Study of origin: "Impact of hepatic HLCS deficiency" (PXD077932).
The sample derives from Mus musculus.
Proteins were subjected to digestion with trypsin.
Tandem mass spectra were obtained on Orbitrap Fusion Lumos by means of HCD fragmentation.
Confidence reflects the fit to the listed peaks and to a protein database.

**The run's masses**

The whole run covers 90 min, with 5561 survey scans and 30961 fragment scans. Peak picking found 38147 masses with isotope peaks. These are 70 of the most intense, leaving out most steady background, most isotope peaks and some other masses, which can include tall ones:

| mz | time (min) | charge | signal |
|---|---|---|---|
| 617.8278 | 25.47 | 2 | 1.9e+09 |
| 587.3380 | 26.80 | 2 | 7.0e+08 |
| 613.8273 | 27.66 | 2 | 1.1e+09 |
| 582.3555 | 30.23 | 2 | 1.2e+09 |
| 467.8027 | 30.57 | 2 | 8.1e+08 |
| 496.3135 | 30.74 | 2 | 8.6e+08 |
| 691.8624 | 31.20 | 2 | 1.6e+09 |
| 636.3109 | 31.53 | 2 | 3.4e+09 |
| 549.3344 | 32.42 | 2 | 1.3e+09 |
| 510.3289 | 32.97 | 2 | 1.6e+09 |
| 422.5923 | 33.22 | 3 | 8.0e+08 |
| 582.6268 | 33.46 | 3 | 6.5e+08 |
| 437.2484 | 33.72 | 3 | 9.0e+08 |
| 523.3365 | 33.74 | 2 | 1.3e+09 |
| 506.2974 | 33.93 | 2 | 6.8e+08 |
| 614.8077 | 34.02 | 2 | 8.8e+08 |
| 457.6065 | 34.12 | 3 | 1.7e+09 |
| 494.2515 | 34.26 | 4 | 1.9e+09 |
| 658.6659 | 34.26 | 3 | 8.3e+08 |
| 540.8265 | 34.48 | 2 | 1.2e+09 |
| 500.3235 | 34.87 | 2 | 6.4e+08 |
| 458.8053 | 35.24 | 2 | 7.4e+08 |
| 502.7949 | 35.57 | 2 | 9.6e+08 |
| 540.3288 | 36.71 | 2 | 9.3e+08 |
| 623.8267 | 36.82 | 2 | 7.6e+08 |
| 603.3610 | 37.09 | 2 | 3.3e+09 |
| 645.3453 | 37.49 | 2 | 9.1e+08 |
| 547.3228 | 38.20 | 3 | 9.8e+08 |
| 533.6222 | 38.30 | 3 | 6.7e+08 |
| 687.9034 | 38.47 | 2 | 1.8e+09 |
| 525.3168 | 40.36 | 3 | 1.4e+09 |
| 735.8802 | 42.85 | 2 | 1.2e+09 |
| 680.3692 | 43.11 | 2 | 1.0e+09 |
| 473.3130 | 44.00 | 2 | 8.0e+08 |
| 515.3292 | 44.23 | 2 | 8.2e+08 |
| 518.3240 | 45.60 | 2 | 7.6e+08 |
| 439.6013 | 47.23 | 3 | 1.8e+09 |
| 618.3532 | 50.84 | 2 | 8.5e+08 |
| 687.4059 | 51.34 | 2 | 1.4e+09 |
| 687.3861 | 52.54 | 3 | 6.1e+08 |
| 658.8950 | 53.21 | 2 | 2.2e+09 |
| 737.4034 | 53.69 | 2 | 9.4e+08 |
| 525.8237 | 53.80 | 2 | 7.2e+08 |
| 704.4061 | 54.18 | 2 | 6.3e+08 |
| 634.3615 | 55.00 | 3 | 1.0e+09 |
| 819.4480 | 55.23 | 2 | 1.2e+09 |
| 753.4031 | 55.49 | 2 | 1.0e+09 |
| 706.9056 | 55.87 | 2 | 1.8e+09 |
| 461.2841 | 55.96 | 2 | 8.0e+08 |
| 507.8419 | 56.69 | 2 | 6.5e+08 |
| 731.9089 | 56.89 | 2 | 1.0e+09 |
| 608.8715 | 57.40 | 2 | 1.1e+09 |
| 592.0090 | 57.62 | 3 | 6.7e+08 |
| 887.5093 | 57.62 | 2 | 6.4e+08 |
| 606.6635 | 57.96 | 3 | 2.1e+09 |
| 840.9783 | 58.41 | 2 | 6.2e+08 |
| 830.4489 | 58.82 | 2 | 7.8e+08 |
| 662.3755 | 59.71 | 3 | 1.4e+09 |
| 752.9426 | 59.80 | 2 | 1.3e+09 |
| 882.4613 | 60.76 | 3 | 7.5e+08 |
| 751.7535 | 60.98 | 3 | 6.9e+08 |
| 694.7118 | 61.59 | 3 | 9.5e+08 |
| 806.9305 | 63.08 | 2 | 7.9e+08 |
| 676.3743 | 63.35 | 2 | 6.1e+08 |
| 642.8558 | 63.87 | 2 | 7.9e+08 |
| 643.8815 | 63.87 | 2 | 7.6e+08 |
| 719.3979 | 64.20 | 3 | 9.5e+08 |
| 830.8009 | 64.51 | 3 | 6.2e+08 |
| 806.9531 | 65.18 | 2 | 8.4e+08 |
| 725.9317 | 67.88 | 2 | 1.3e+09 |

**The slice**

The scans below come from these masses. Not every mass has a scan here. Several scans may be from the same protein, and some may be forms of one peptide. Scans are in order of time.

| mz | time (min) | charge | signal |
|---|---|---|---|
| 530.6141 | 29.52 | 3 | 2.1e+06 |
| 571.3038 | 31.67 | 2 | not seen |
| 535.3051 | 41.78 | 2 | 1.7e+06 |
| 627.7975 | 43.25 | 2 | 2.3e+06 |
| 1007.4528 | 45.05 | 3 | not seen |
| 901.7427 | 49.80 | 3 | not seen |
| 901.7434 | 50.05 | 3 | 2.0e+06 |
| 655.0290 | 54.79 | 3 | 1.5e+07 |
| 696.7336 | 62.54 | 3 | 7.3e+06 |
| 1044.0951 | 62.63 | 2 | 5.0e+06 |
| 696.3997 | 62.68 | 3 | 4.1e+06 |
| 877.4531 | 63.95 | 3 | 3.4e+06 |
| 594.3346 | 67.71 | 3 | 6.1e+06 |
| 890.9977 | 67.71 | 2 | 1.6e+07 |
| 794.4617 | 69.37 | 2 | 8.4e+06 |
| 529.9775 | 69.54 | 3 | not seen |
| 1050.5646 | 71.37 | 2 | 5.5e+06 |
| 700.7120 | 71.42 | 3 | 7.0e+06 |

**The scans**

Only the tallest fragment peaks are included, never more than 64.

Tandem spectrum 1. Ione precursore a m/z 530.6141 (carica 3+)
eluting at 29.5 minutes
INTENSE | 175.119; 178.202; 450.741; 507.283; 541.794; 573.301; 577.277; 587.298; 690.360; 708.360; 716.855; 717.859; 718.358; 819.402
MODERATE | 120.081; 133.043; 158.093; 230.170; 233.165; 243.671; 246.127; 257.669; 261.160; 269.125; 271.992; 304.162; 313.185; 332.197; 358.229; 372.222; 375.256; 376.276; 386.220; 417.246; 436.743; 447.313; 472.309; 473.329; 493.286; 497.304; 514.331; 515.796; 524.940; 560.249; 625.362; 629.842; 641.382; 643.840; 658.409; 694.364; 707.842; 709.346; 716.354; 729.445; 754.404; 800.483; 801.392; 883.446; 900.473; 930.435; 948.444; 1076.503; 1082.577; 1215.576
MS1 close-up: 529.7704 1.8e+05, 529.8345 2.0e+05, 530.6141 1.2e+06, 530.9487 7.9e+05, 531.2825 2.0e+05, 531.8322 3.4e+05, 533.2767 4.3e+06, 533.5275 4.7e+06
Marked peaks: 175.119 = y1, 304.162 = y2, 417.246 = y3, 577.277 = y4, 690.360 = y5, 819.402 = y6, 948.444 = y7, 1076.503 = y8, 358.229 = b1, 514.331 = b2, 257.669 = b2^2, 386.220 = b4^2, 900.473 = b5, 450.741 = b5^2, 507.283 = b6^2, 587.298 = b7^2, 643.840 = b8^2, 708.360 = b9^2, 158.093 = y1-NH3, 560.249 = y4-NH3, 801.392 = y6-H2O, 930.435 = y7-H2O, 1215.576 = y9-NH3, 497.304 = b2-NH3, 625.362 = b3-NH3, 313.185 = b3-NH3^2, 754.404 = b4-NH3, 883.446 = b5-NH3, 524.940 = prec-NH3^3, 133.043 = imm. C(cam), 230.170 = tag ion
Potential peptides:
1. (+229.16)-QRQEELC(+57.02)LER: 99%
From: Retinol-binding protein 4 (Rbp4, Q00724)

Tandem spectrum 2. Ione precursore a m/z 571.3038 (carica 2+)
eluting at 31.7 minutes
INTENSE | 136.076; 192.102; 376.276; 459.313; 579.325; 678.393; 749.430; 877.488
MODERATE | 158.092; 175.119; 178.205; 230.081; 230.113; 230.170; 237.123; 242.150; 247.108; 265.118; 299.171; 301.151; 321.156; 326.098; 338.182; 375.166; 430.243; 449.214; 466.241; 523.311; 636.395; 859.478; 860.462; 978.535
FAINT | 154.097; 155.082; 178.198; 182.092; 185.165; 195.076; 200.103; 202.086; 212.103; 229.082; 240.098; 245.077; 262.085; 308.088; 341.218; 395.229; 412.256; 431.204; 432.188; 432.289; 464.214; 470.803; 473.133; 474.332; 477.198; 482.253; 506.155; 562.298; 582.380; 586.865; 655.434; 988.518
Marked peaks: 175.119 = y1, 338.182 = y2, 466.241 = y3, 579.325 = y4, 678.393 = y5, 749.430 = y6, 877.488 = y7, 978.535 = y8, 265.118 = b2, 464.214 = b4, 158.092 = y1-NH3, 321.156 = y2-NH3, 449.214 = y3-NH3, 860.462 = y7-NH3, 247.108 = b2-H2O, 375.166 = b3-H2O, 237.123 = a2, 562.298 = prec-H2O^2, 200.103 = int. QA, 212.103 = int. TQ-H2O, 230.113 = int. TQ, 242.150 = int. IQ, 299.171 = int. QAV, 301.151 = int. TQA, 341.218 = int. VIQ, 412.256 = int. QAVI, 136.076 = imm. Y
Potential peptides:
1. YTQAVIQYR: 99%
From: Peptidyl-prolyl cis-trans isomerase FKBP5 (Fkbp5, Q64378)

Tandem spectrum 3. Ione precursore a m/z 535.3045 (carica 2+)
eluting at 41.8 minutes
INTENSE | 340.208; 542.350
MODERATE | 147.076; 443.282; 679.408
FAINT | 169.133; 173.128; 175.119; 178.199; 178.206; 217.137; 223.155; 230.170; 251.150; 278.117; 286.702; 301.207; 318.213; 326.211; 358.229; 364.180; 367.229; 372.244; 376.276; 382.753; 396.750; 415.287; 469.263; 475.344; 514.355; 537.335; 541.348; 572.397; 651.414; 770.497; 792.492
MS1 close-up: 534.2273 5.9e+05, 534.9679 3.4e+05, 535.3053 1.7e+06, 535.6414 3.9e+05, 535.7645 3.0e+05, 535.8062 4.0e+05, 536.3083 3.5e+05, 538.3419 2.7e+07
Marked peaks: 147.076 = y1, 278.117 = y2, 301.207 = b1, 372.244 = b2, 443.282 = b3, 542.350 = b4, 679.408 = b5, 340.208 = b5^2, 792.492 = b6, 396.750 = b6^2, 415.287 = a3, 514.355 = a4, 651.414 = a5, 223.155 = int. HL-CO, 251.150 = int. HL, 230.170 = tag ion
Potential peptides:
1. (+229.16)-AAAVHLMQ: 99%
From: Tetratricopeptide repeat protein 38 (Ttc38, A3KMP2)

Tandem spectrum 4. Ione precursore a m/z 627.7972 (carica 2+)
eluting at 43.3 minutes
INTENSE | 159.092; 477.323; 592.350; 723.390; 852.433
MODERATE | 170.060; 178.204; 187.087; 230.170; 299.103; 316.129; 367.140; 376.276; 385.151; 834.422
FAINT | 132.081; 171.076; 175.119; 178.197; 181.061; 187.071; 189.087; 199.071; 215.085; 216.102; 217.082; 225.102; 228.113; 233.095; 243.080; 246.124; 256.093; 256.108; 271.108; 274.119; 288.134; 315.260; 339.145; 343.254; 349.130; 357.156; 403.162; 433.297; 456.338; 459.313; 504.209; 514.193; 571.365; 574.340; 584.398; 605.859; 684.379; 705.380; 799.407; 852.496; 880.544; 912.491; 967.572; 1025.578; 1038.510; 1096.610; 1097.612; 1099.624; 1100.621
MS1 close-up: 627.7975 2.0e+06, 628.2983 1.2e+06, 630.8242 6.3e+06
Marked peaks: 376.276 = y1, 477.323 = y2, 592.350 = y3, 723.390 = y4, 852.433 = y5, 1038.510 = y6, 217.082 = b2, 403.162 = b3, 459.313 = y2-H2O, 574.340 = y3-H2O, 705.380 = y4-H2O, 834.422 = y5-H2O, 199.071 = b2-H2O, 385.151 = b3-H2O, 514.193 = b4-H2O, 189.087 = a2, 246.124 = int. SW-CO, 256.108 = int. SW-H2O, 274.119 = int. SW, 288.134 = int. WE-CO, 316.129 = int. WE, 159.092 = imm. W, 230.170 = tag ion
Potential peptides:
1. ESWEMDTK(+229.16): 99%
From: Peptidyl-prolyl cis-trans isomerase FKBP5 (Fkbp5, Q64378)

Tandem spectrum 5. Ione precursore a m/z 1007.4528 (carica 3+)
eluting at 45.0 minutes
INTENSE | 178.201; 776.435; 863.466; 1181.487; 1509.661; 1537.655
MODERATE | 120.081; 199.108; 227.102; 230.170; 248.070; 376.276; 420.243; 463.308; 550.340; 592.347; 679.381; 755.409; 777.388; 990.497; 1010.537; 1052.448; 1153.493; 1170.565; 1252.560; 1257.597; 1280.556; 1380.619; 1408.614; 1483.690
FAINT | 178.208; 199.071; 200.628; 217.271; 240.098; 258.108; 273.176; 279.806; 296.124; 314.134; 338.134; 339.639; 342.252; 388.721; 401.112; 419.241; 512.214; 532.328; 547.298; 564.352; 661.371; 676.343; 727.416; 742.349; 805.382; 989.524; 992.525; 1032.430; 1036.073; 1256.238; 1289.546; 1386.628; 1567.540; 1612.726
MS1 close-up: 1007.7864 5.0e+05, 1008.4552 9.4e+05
Marked peaks: 376.276 = y1, 463.308 = y2, 550.340 = y3, 679.381 = y4, 776.435 = y5, 388.721 = y5^2, 863.466 = y6, 1010.537 = y7, 1170.565 = y8, 1257.597 = y9, 1386.628 = y10, 1483.690 = y11, 742.349 = y11^2, 1612.726 = y12, 547.298 = b5, 676.343 = b6, 805.382 = b7, 1052.448 = b9, 1181.487 = b10, 1280.556 = b11, 1408.614 = b12, 1537.655 = b13, 532.328 = y3-H2O, 661.371 = y4-H2O, 992.525 = y7-H2O, 777.388 = a7, 1153.493 = a10, 1252.560 = a11, 1380.619 = a12, 1509.661 = a13, 199.108 = int. EP-CO, 227.102 = int. EP, 240.098 = int. QE-H2O, 248.070 = int. C(+57.02)S, 258.108 = int. QE, 296.124 = int. PES-H2O, 314.134 = int. PES, 120.081 = imm. F, 230.170 = tag ion
Potential peptides:
1. FTAAREEC(+57.02)SEVQEPESC(+57.02)FSPESSK(+229.16): 99%
From: Afamin (Afm, O89020)

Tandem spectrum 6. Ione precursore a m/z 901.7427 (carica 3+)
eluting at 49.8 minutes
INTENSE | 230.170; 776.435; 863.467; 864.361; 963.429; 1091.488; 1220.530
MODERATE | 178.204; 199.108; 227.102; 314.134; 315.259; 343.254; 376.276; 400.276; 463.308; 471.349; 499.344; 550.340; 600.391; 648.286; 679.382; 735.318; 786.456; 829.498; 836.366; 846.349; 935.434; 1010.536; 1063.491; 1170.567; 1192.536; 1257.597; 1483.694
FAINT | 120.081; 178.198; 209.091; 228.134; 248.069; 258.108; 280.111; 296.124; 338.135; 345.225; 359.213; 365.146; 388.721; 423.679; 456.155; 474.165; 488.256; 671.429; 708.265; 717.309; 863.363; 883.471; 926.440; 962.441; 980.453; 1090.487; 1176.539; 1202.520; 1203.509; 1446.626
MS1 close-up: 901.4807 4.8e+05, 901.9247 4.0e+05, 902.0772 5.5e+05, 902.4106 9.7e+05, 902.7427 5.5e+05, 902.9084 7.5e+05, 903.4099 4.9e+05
Compared with scan 5, the neutral mass is about 317.13 Da lighter. Shared peaks include scan 5's y4, y5, y5^2, y6, y7, y8, y9 and y11. Shifted by that mass: that scan's b6 to 359.213 (b1 here), b7 to 488.256 (b2 here), b9 to 735.318 (b4 here), b10 to 864.361 (b5 here), b11 to 963.429 (b6 here).
Marked peaks: 376.276 = y1, 463.308 = y2, 550.340 = y3, 679.382 = y4, 776.435 = y5, 388.721 = y5^2, 863.467 = y6, 1010.536 = y7, 1170.567 = y8, 1257.597 = y9, 1483.694 = y11, 359.213 = b1, 488.256 = b2, 648.286 = b3, 735.318 = b4, 864.361 = b5, 963.429 = b6, 1091.488 = b7, 1220.530 = b8, 1446.626 = b10, 717.309 = b4-H2O, 846.349 = b5-H2O, 1202.520 = b8-H2O, 1203.509 = b8-NH3, 836.366 = a5, 935.434 = a6, 1063.491 = a7, 1192.536 = a8, 199.108 = int. EP-CO, 209.091 = int. EP-H2O, 227.102 = int. EP, 228.134 = int. VQ, 248.069 = int. C(+57.02)S, 258.108 = int. QE, 296.124 = int. PES-H2O, 314.134 = int. PES, 474.165 = int. PESC(+57.02), 708.265 = int. PESC(+57.02)FS, 120.081 = imm. F, 230.170 = tag ion
Potential peptides:
1. (+229.16)-EEC(+57.02)SEVQEPESC(+57.02)FSPESSK(+229.16): 99%
From: Afamin (Afm, O89020)

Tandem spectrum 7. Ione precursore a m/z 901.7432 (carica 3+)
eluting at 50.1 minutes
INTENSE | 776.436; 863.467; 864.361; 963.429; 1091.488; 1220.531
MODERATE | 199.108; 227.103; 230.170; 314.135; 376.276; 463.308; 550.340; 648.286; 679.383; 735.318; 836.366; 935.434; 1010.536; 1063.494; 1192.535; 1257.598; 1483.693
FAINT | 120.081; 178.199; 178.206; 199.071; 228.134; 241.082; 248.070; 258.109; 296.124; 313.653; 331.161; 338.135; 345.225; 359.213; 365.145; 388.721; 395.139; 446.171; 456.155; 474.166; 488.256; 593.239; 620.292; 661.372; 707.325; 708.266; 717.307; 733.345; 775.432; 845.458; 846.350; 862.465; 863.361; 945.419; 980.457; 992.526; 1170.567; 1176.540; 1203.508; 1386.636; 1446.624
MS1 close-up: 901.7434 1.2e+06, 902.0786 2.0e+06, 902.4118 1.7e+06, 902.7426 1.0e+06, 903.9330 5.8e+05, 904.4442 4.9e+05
Same precursor as scan 6 and at about the same time. The peaks in common include that scan's y4, y5, y5^2, y6, y7, y8, y9 and y11.
Marked peaks: 376.276 = y1, 463.308 = y2, 550.340 = y3, 679.383 = y4, 776.436 = y5, 388.721 = y5^2, 863.467 = y6, 1010.536 = y7, 1170.567 = y8, 1257.598 = y9, 1386.636 = y10, 1483.693 = y11, 359.213 = b1, 488.256 = b2, 648.286 = b3, 735.318 = b4, 864.361 = b5, 963.429 = b6, 1091.488 = b7, 1220.531 = b8, 1446.624 = b10, 661.372 = y4-H2O, 845.458 = y6-H2O, 992.526 = y7-H2O, 733.345 = y11-H2O^2, 717.307 = b4-H2O, 846.350 = b5-H2O, 945.419 = b6-H2O, 1203.508 = b8-NH3, 620.292 = a3, 707.325 = a4, 836.366 = a5, 935.434 = a6, 1063.494 = a7, 1192.535 = a8, 199.108 = int. EP-CO, 227.103 = int. EP, 228.134 = int. VQ, 248.070 = int. C(+57.02)S, 258.109 = int. QE, 296.124 = int. PES-H2O, 314.135 = int. PES, 395.139 = int. SC(+57.02)F, 474.166 = int. PESC(+57.02), 708.266 = int. PESC(+57.02)FS, 120.081 = imm. F, 230.170 = tag ion
Potential peptides:
1. (+229.16)-EEC(+57.02)SEVQEPESC(+57.02)FSPESSK(+229.16): 99%
From: Afamin (Afm, O89020)

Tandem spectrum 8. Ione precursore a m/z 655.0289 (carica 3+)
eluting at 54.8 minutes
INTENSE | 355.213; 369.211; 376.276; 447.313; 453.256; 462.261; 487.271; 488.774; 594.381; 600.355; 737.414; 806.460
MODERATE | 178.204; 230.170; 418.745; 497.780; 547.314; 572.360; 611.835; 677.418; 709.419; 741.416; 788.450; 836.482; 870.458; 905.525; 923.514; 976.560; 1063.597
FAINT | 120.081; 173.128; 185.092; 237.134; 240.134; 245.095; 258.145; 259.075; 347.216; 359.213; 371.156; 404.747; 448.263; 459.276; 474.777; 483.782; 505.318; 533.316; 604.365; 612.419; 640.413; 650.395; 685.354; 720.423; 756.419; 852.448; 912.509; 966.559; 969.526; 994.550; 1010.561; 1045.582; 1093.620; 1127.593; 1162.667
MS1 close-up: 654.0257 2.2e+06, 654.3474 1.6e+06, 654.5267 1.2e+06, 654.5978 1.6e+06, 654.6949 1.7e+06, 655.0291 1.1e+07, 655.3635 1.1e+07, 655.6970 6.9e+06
Marked peaks: 376.276 = y1, 447.313 = y2, 594.381 = y3, 741.416 = y4, 870.458 = y5, 969.526 = y6, 1127.593 = y8, 359.213 = b1, 487.271 = b2, 600.355 = b3, 737.414 = b4, 369.211 = b4^2, 836.482 = b5, 418.745 = b5^2, 923.514 = b6, 462.261 = b6^2, 994.550 = b7, 497.780 = b7^2, 1093.620 = b8, 547.314 = b8^2, 611.835 = b9^2, 685.354 = b10^2, 677.418 = y4-CH4SO, 806.460 = y5-CH4SO, 852.448 = y5-H2O, 905.525 = y6-CH4SO, 976.560 = y7-CH4SO, 1063.597 = y8-CH4SO, 1162.667 = y9-CH4SO, 453.256 = b6-H2O^2, 488.774 = b7-H2O^2, 459.276 = a2, 572.360 = a3, 709.419 = a4, 966.559 = a7, 237.134 = int. HV, 240.134 = int. VSA-H2O, 258.145 = int. VSA, 120.081 = imm. F, 230.170 = tag ion
Potential peptides:
1. (+229.16)-EQLHVSAVEM(+15.99)FAK(+229.16): 99%
From: Tetratricopeptide repeat protein 38 (Ttc38, A3KMP2)

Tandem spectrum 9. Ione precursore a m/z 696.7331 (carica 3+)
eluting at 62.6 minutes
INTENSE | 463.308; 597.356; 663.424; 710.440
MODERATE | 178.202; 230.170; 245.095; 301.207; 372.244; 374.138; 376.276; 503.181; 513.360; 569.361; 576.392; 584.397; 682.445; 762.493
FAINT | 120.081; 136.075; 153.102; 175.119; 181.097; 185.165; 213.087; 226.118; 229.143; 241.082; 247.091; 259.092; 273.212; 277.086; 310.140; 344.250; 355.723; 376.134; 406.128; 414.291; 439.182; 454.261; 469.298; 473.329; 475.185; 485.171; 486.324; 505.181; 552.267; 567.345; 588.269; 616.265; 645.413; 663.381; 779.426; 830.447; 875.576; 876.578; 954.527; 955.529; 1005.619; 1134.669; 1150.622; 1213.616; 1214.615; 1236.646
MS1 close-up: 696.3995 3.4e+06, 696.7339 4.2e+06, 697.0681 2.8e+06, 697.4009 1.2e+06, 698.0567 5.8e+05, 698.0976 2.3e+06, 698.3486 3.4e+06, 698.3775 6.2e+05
Marked peaks: 376.276 = y1, 463.308 = y2, 576.392 = y3, 663.424 = y4, 762.493 = y5, 875.576 = y6, 301.207 = b1, 372.244 = b2, 469.298 = b3, 597.356 = b4, 710.440 = b5, 954.527 = b7, 645.413 = y4-H2O, 273.212 = a1, 344.250 = a2, 569.361 = a4, 682.445 = a5, 226.118 = int. PQ, 241.082 = int. EE-H2O, 245.095 = int. PM(+15.99), 259.092 = int. EE, 277.086 = int. M(+15.99)E, 374.138 = int. PM(+15.99)E, 406.128 = int. M(+15.99)EE, 503.181 = int. PM(+15.99)EE, 616.265 = int. PM(+15.99)EEL, 230.170 = tag ion, 876.578 = y6 isotope, 955.529 = b7 isotope
Potential peptides:
1. (+229.16)-AAPQLPM(+15.99)EELVSLSK(+229.16) isolated at M+1: 95%
From: Afamin (Afm, O89020)

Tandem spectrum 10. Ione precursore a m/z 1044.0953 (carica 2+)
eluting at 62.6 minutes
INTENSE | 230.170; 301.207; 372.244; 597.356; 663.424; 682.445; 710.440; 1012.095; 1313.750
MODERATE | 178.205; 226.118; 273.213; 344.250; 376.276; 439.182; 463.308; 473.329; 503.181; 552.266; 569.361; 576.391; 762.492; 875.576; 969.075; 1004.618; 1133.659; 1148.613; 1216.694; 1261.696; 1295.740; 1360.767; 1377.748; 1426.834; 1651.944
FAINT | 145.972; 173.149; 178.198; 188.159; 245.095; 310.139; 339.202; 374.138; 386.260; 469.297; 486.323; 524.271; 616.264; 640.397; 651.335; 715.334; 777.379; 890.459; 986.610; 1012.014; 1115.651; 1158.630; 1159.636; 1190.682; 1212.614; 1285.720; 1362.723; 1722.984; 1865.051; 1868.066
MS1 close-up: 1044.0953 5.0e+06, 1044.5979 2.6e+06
Marked peaks: 376.276 = y1, 463.308 = y2, 576.391 = y3, 663.424 = y4, 762.492 = y5, 875.576 = y6, 1004.618 = y7, 1133.659 = y8, 1377.748 = y10, 301.207 = b1, 372.244 = b2, 469.297 = b3, 597.356 = b4, 710.440 = b5, 1212.614 = b9, 986.610 = y7-H2O, 1115.651 = y8-H2O, 1216.694 = y9-CH4SO, 1313.750 = y10-CH4SO, 1426.834 = y11-CH4SO, 1651.944 = y13-CH4SO, 1722.984 = y14-CH4SO, 1148.613 = b9-CH4SO, 1261.696 = b10-CH4SO, 1360.767 = b11-CH4SO, 273.213 = a1, 344.250 = a2, 569.361 = a4, 682.445 = a5, 1012.095 = prec-CH4SO^2, 226.118 = int. PQ, 245.095 = int. PM(+15.99), 339.202 = int. PQL, 374.138 = int. PM(+15.99)E, 503.181 = int. PM(+15.99)EE, 616.264 = int. PM(+15.99)EEL, 715.334 = int. PM(+15.99)EELV, 230.170 = tag ion
Potential peptides:
1. (+229.16)-AAPQLPM(+15.99)EELVSLSK(+229.16): 99%
From: Afamin (Afm, O89020)

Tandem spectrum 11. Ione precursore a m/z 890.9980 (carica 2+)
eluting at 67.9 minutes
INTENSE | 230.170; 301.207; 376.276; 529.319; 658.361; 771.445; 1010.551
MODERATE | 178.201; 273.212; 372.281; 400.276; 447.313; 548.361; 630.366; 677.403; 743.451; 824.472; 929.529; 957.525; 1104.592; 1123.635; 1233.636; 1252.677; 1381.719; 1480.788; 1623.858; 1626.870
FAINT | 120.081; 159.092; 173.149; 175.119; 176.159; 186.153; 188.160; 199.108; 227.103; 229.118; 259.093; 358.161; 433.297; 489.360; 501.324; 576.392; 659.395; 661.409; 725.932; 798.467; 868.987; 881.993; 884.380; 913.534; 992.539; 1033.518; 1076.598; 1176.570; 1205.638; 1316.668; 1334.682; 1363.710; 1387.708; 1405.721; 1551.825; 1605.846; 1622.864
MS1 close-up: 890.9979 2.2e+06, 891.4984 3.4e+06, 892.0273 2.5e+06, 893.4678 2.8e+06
Marked peaks: 376.276 = y1, 447.313 = y2, 548.361 = y3, 677.403 = y4, 824.472 = y5, 1010.551 = y6, 1123.635 = y7, 1252.677 = y8, 1381.719 = y9, 1480.788 = y10, 301.207 = b1, 400.276 = b2, 529.319 = b3, 658.361 = b4, 771.445 = b5, 957.525 = b6, 1104.592 = b7, 1233.636 = b8, 1334.682 = b9, 1405.721 = b10, 659.395 = y4-H2O, 992.539 = y6-H2O, 1363.710 = y9-H2O, 1316.668 = b9-H2O, 1387.708 = b10-H2O, 273.212 = a1, 372.281 = a2, 501.324 = a3, 630.366 = a4, 743.451 = a5, 929.529 = a6, 1076.598 = a7, 1205.638 = a8, 881.993 = prec-H2O^2, 229.118 = int. VE, 259.093 = int. EE, 358.161 = int. VEE, 120.081 = imm. F, 159.092 = imm. W, 230.170 = tag ion
Potential peptides:
1. (+229.16)-AVEEIWFETAK(+229.16): 99%
From: Hydroxylysine kinase (Hykk, Q5U5V2)

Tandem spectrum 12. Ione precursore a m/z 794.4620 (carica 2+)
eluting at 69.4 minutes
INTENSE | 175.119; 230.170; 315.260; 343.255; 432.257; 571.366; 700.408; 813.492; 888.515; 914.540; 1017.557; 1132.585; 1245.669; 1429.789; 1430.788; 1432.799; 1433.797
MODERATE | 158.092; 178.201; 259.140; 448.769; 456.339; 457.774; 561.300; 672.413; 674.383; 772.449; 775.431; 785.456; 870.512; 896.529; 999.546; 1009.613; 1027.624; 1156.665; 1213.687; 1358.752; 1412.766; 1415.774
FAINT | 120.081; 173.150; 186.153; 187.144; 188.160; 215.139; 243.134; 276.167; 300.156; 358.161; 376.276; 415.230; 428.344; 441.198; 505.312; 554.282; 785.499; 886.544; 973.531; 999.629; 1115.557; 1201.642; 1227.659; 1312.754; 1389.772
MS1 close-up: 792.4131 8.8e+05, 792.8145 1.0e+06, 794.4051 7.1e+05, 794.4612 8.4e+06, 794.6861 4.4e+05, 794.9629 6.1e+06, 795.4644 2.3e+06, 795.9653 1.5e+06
Marked peaks: 175.119 = y1, 276.167 = y2, 432.257 = y4, 561.300 = y5, 674.383 = y6, 775.431 = y7, 888.515 = y8, 1017.557 = y9, 1132.585 = y10, 1245.669 = y11, 343.255 = b1, 456.339 = b2, 571.366 = b3, 700.408 = b4, 813.492 = b5, 914.540 = b6, 1027.624 = b7, 1156.665 = b8, 1213.687 = b9, 1312.754 = b10, 158.092 = y1-NH3, 259.140 = y2-NH3, 415.230 = y4-NH3, 870.512 = y8-H2O, 999.546 = y9-H2O, 1115.557 = y10-NH3, 1227.659 = y11-H2O, 896.529 = b6-H2O, 1009.613 = b7-H2O, 315.260 = a1, 428.344 = a2, 672.413 = a4, 785.499 = a5, 886.544 = a6, 999.629 = a7, 785.456 = prec-H2O^2, 187.144 = int. LT-CO, 215.139 = int. LT, 243.134 = int. EL, 300.156 = int. LEG, 358.161 = int. LDE, 230.170 = tag ion
Potential peptides:
1. (+229.16)-LLDELTLEGVTR: 99%
From: NAD-dependent protein deacetylase sirtuin-2 (Sirt2, Q8VDQ8)

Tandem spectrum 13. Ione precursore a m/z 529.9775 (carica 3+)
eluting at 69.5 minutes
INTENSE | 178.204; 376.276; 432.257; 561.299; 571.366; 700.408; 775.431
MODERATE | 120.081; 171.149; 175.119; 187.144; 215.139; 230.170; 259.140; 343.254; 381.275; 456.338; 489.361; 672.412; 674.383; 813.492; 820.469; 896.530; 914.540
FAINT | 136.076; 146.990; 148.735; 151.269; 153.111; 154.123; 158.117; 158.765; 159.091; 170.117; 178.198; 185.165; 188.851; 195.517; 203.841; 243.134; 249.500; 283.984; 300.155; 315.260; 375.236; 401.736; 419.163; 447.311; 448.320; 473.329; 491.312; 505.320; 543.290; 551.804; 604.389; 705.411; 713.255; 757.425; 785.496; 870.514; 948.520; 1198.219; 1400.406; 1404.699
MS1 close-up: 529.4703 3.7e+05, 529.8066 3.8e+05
Same neutral mass as scan 12, in a different charge state and at about the same time. Recurring here: scan 12's b4, b5, b6, y1, y4, y5, y6 and y7.
Marked peaks: 175.119 = y1, 375.236 = y3, 432.257 = y4, 561.299 = y5, 674.383 = y6, 775.431 = y7, 343.254 = b1, 456.338 = b2, 571.366 = b3, 700.408 = b4, 813.492 = b5, 914.540 = b6, 259.140 = y2-NH3, 543.290 = y5-H2O, 757.425 = y7-H2O, 896.530 = b6-H2O, 315.260 = a1, 672.412 = a4, 785.496 = a5, 187.144 = int. LT-CO, 215.139 = int. LT, 243.134 = int. EL, 300.155 = int. LEG, 230.170 = tag ion
Potential peptides:
1. (+229.16)-LLDELTLEGVTR: 99%
From: NAD-dependent protein deacetylase sirtuin-2 (Sirt2, Q8VDQ8)

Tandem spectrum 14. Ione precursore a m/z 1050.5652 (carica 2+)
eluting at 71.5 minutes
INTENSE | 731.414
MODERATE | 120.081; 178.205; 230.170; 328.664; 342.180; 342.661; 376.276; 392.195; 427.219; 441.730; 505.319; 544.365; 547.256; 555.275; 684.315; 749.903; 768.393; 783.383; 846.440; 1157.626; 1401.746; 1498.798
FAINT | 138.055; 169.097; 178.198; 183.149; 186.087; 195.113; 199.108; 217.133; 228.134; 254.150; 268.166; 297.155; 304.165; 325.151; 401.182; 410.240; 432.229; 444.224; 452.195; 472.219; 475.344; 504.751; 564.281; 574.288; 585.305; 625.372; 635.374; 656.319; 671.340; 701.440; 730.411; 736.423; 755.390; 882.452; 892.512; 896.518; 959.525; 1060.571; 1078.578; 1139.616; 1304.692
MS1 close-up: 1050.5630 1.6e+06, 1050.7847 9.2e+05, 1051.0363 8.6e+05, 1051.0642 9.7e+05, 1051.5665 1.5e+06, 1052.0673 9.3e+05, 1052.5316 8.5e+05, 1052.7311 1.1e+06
Marked peaks: 376.276 = y1, 505.319 = y2, 731.414 = y4, 846.440 = y5, 959.525 = y6, 1060.571 = y7, 1157.626 = y8, 1304.692 = y9, 1401.746 = y10, 1498.798 = y11, 749.903 = y11^2, 186.087 = b2, 342.180 = b4, 1139.616 = y8-H2O, 325.151 = b4-NH3, 472.219 = b5-NH3, 585.305 = b6-NH3, 195.113 = int. PP, 199.108 = int. PT, 304.165 = int. VGF, 427.219 = int. PTLD, 671.340 = int. PFPTLD, 120.081 = imm. F, 230.170 = tag ion
Potential peptides:
1. ANVGFLPPFPTLDPEEK(+229.16): 99%
From: Afamin (Afm, O89020)

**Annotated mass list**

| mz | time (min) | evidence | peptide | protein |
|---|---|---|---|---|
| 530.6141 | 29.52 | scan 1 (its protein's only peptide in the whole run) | (+229.16)-QRQEELC(+57.02)LER | Rbp4 (rests on one peptide) |
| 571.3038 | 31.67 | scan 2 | YTQAVIQYR | Fkbp5 |
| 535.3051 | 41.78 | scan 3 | (+229.16)-AAAVHLMQ | Ttc38 |
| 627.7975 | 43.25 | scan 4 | ESWEMDTK(+229.16) | Fkbp5 |
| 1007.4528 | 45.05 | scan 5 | FTAAREEC(+57.02)SEVQEPESC(+57.02)FSPESSK(+229.16) | Afm |
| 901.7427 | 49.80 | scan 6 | (+229.16)-EEC(+57.02)SEVQEPESC(+57.02)FSPESSK(+229.16) | Afm |
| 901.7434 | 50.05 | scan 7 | (+229.16)-EEC(+57.02)SEVQEPESC(+57.02)FSPESSK(+229.16) | Afm |
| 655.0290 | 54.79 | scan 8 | (+229.16)-EQLHVSAVEM(+15.99)FAK(+229.16) | Ttc38 |
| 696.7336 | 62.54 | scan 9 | (+229.16)-AAPQLPM(+15.99)EELVSLSK(+229.16) isolated at M+1 | Afm |
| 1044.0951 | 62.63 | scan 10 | (+229.16)-AAPQLPM(+15.99)EELVSLSK(+229.16) | Afm |
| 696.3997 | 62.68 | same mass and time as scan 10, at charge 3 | (+229.16)-AAPQLPM(+15.99)EELVSLSK(+229.16) | Afm |
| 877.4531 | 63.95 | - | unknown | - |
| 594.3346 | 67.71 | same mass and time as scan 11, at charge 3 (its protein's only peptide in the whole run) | (+229.16)-AVEEIWFETAK(+229.16) | Hykk (rests on one peptide) |
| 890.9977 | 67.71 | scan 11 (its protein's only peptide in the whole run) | (+229.16)-AVEEIWFETAK(+229.16) | Hykk (rests on one peptide) |
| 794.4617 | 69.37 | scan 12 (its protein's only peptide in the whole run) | (+229.16)-LLDELTLEGVTR | Sirt2 (rests on one peptide) |
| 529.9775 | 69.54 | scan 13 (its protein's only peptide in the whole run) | (+229.16)-LLDELTLEGVTR | Sirt2 (rests on one peptide) |
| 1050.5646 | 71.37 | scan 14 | ANVGFLPPFPTLDPEEK(+229.16) | Afm |
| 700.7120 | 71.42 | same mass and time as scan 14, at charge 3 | ANVGFLPPFPTLDPEEK(+229.16) | Afm |

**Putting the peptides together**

- Scans 2 and 4: 2 peptides of Peptidyl-prolyl cis-trans isomerase FKBP5 (Fkbp5, Q64378). These scans cover residues 255-262 and 284-292 of its 456 residues.
- Scans 3 and 8: 2 peptides of Tetratricopeptide repeat protein 38 (Ttc38, A3KMP2). These scans cover residues 105-117 and 458-465 of its 465 residues.
- Scans 5, 6, 7, 9, 10 and 14: 4 peptides of Afamin (Afm, O89020). These scans cover residues 131-147, 438-452 and 573-596 of its 608 residues.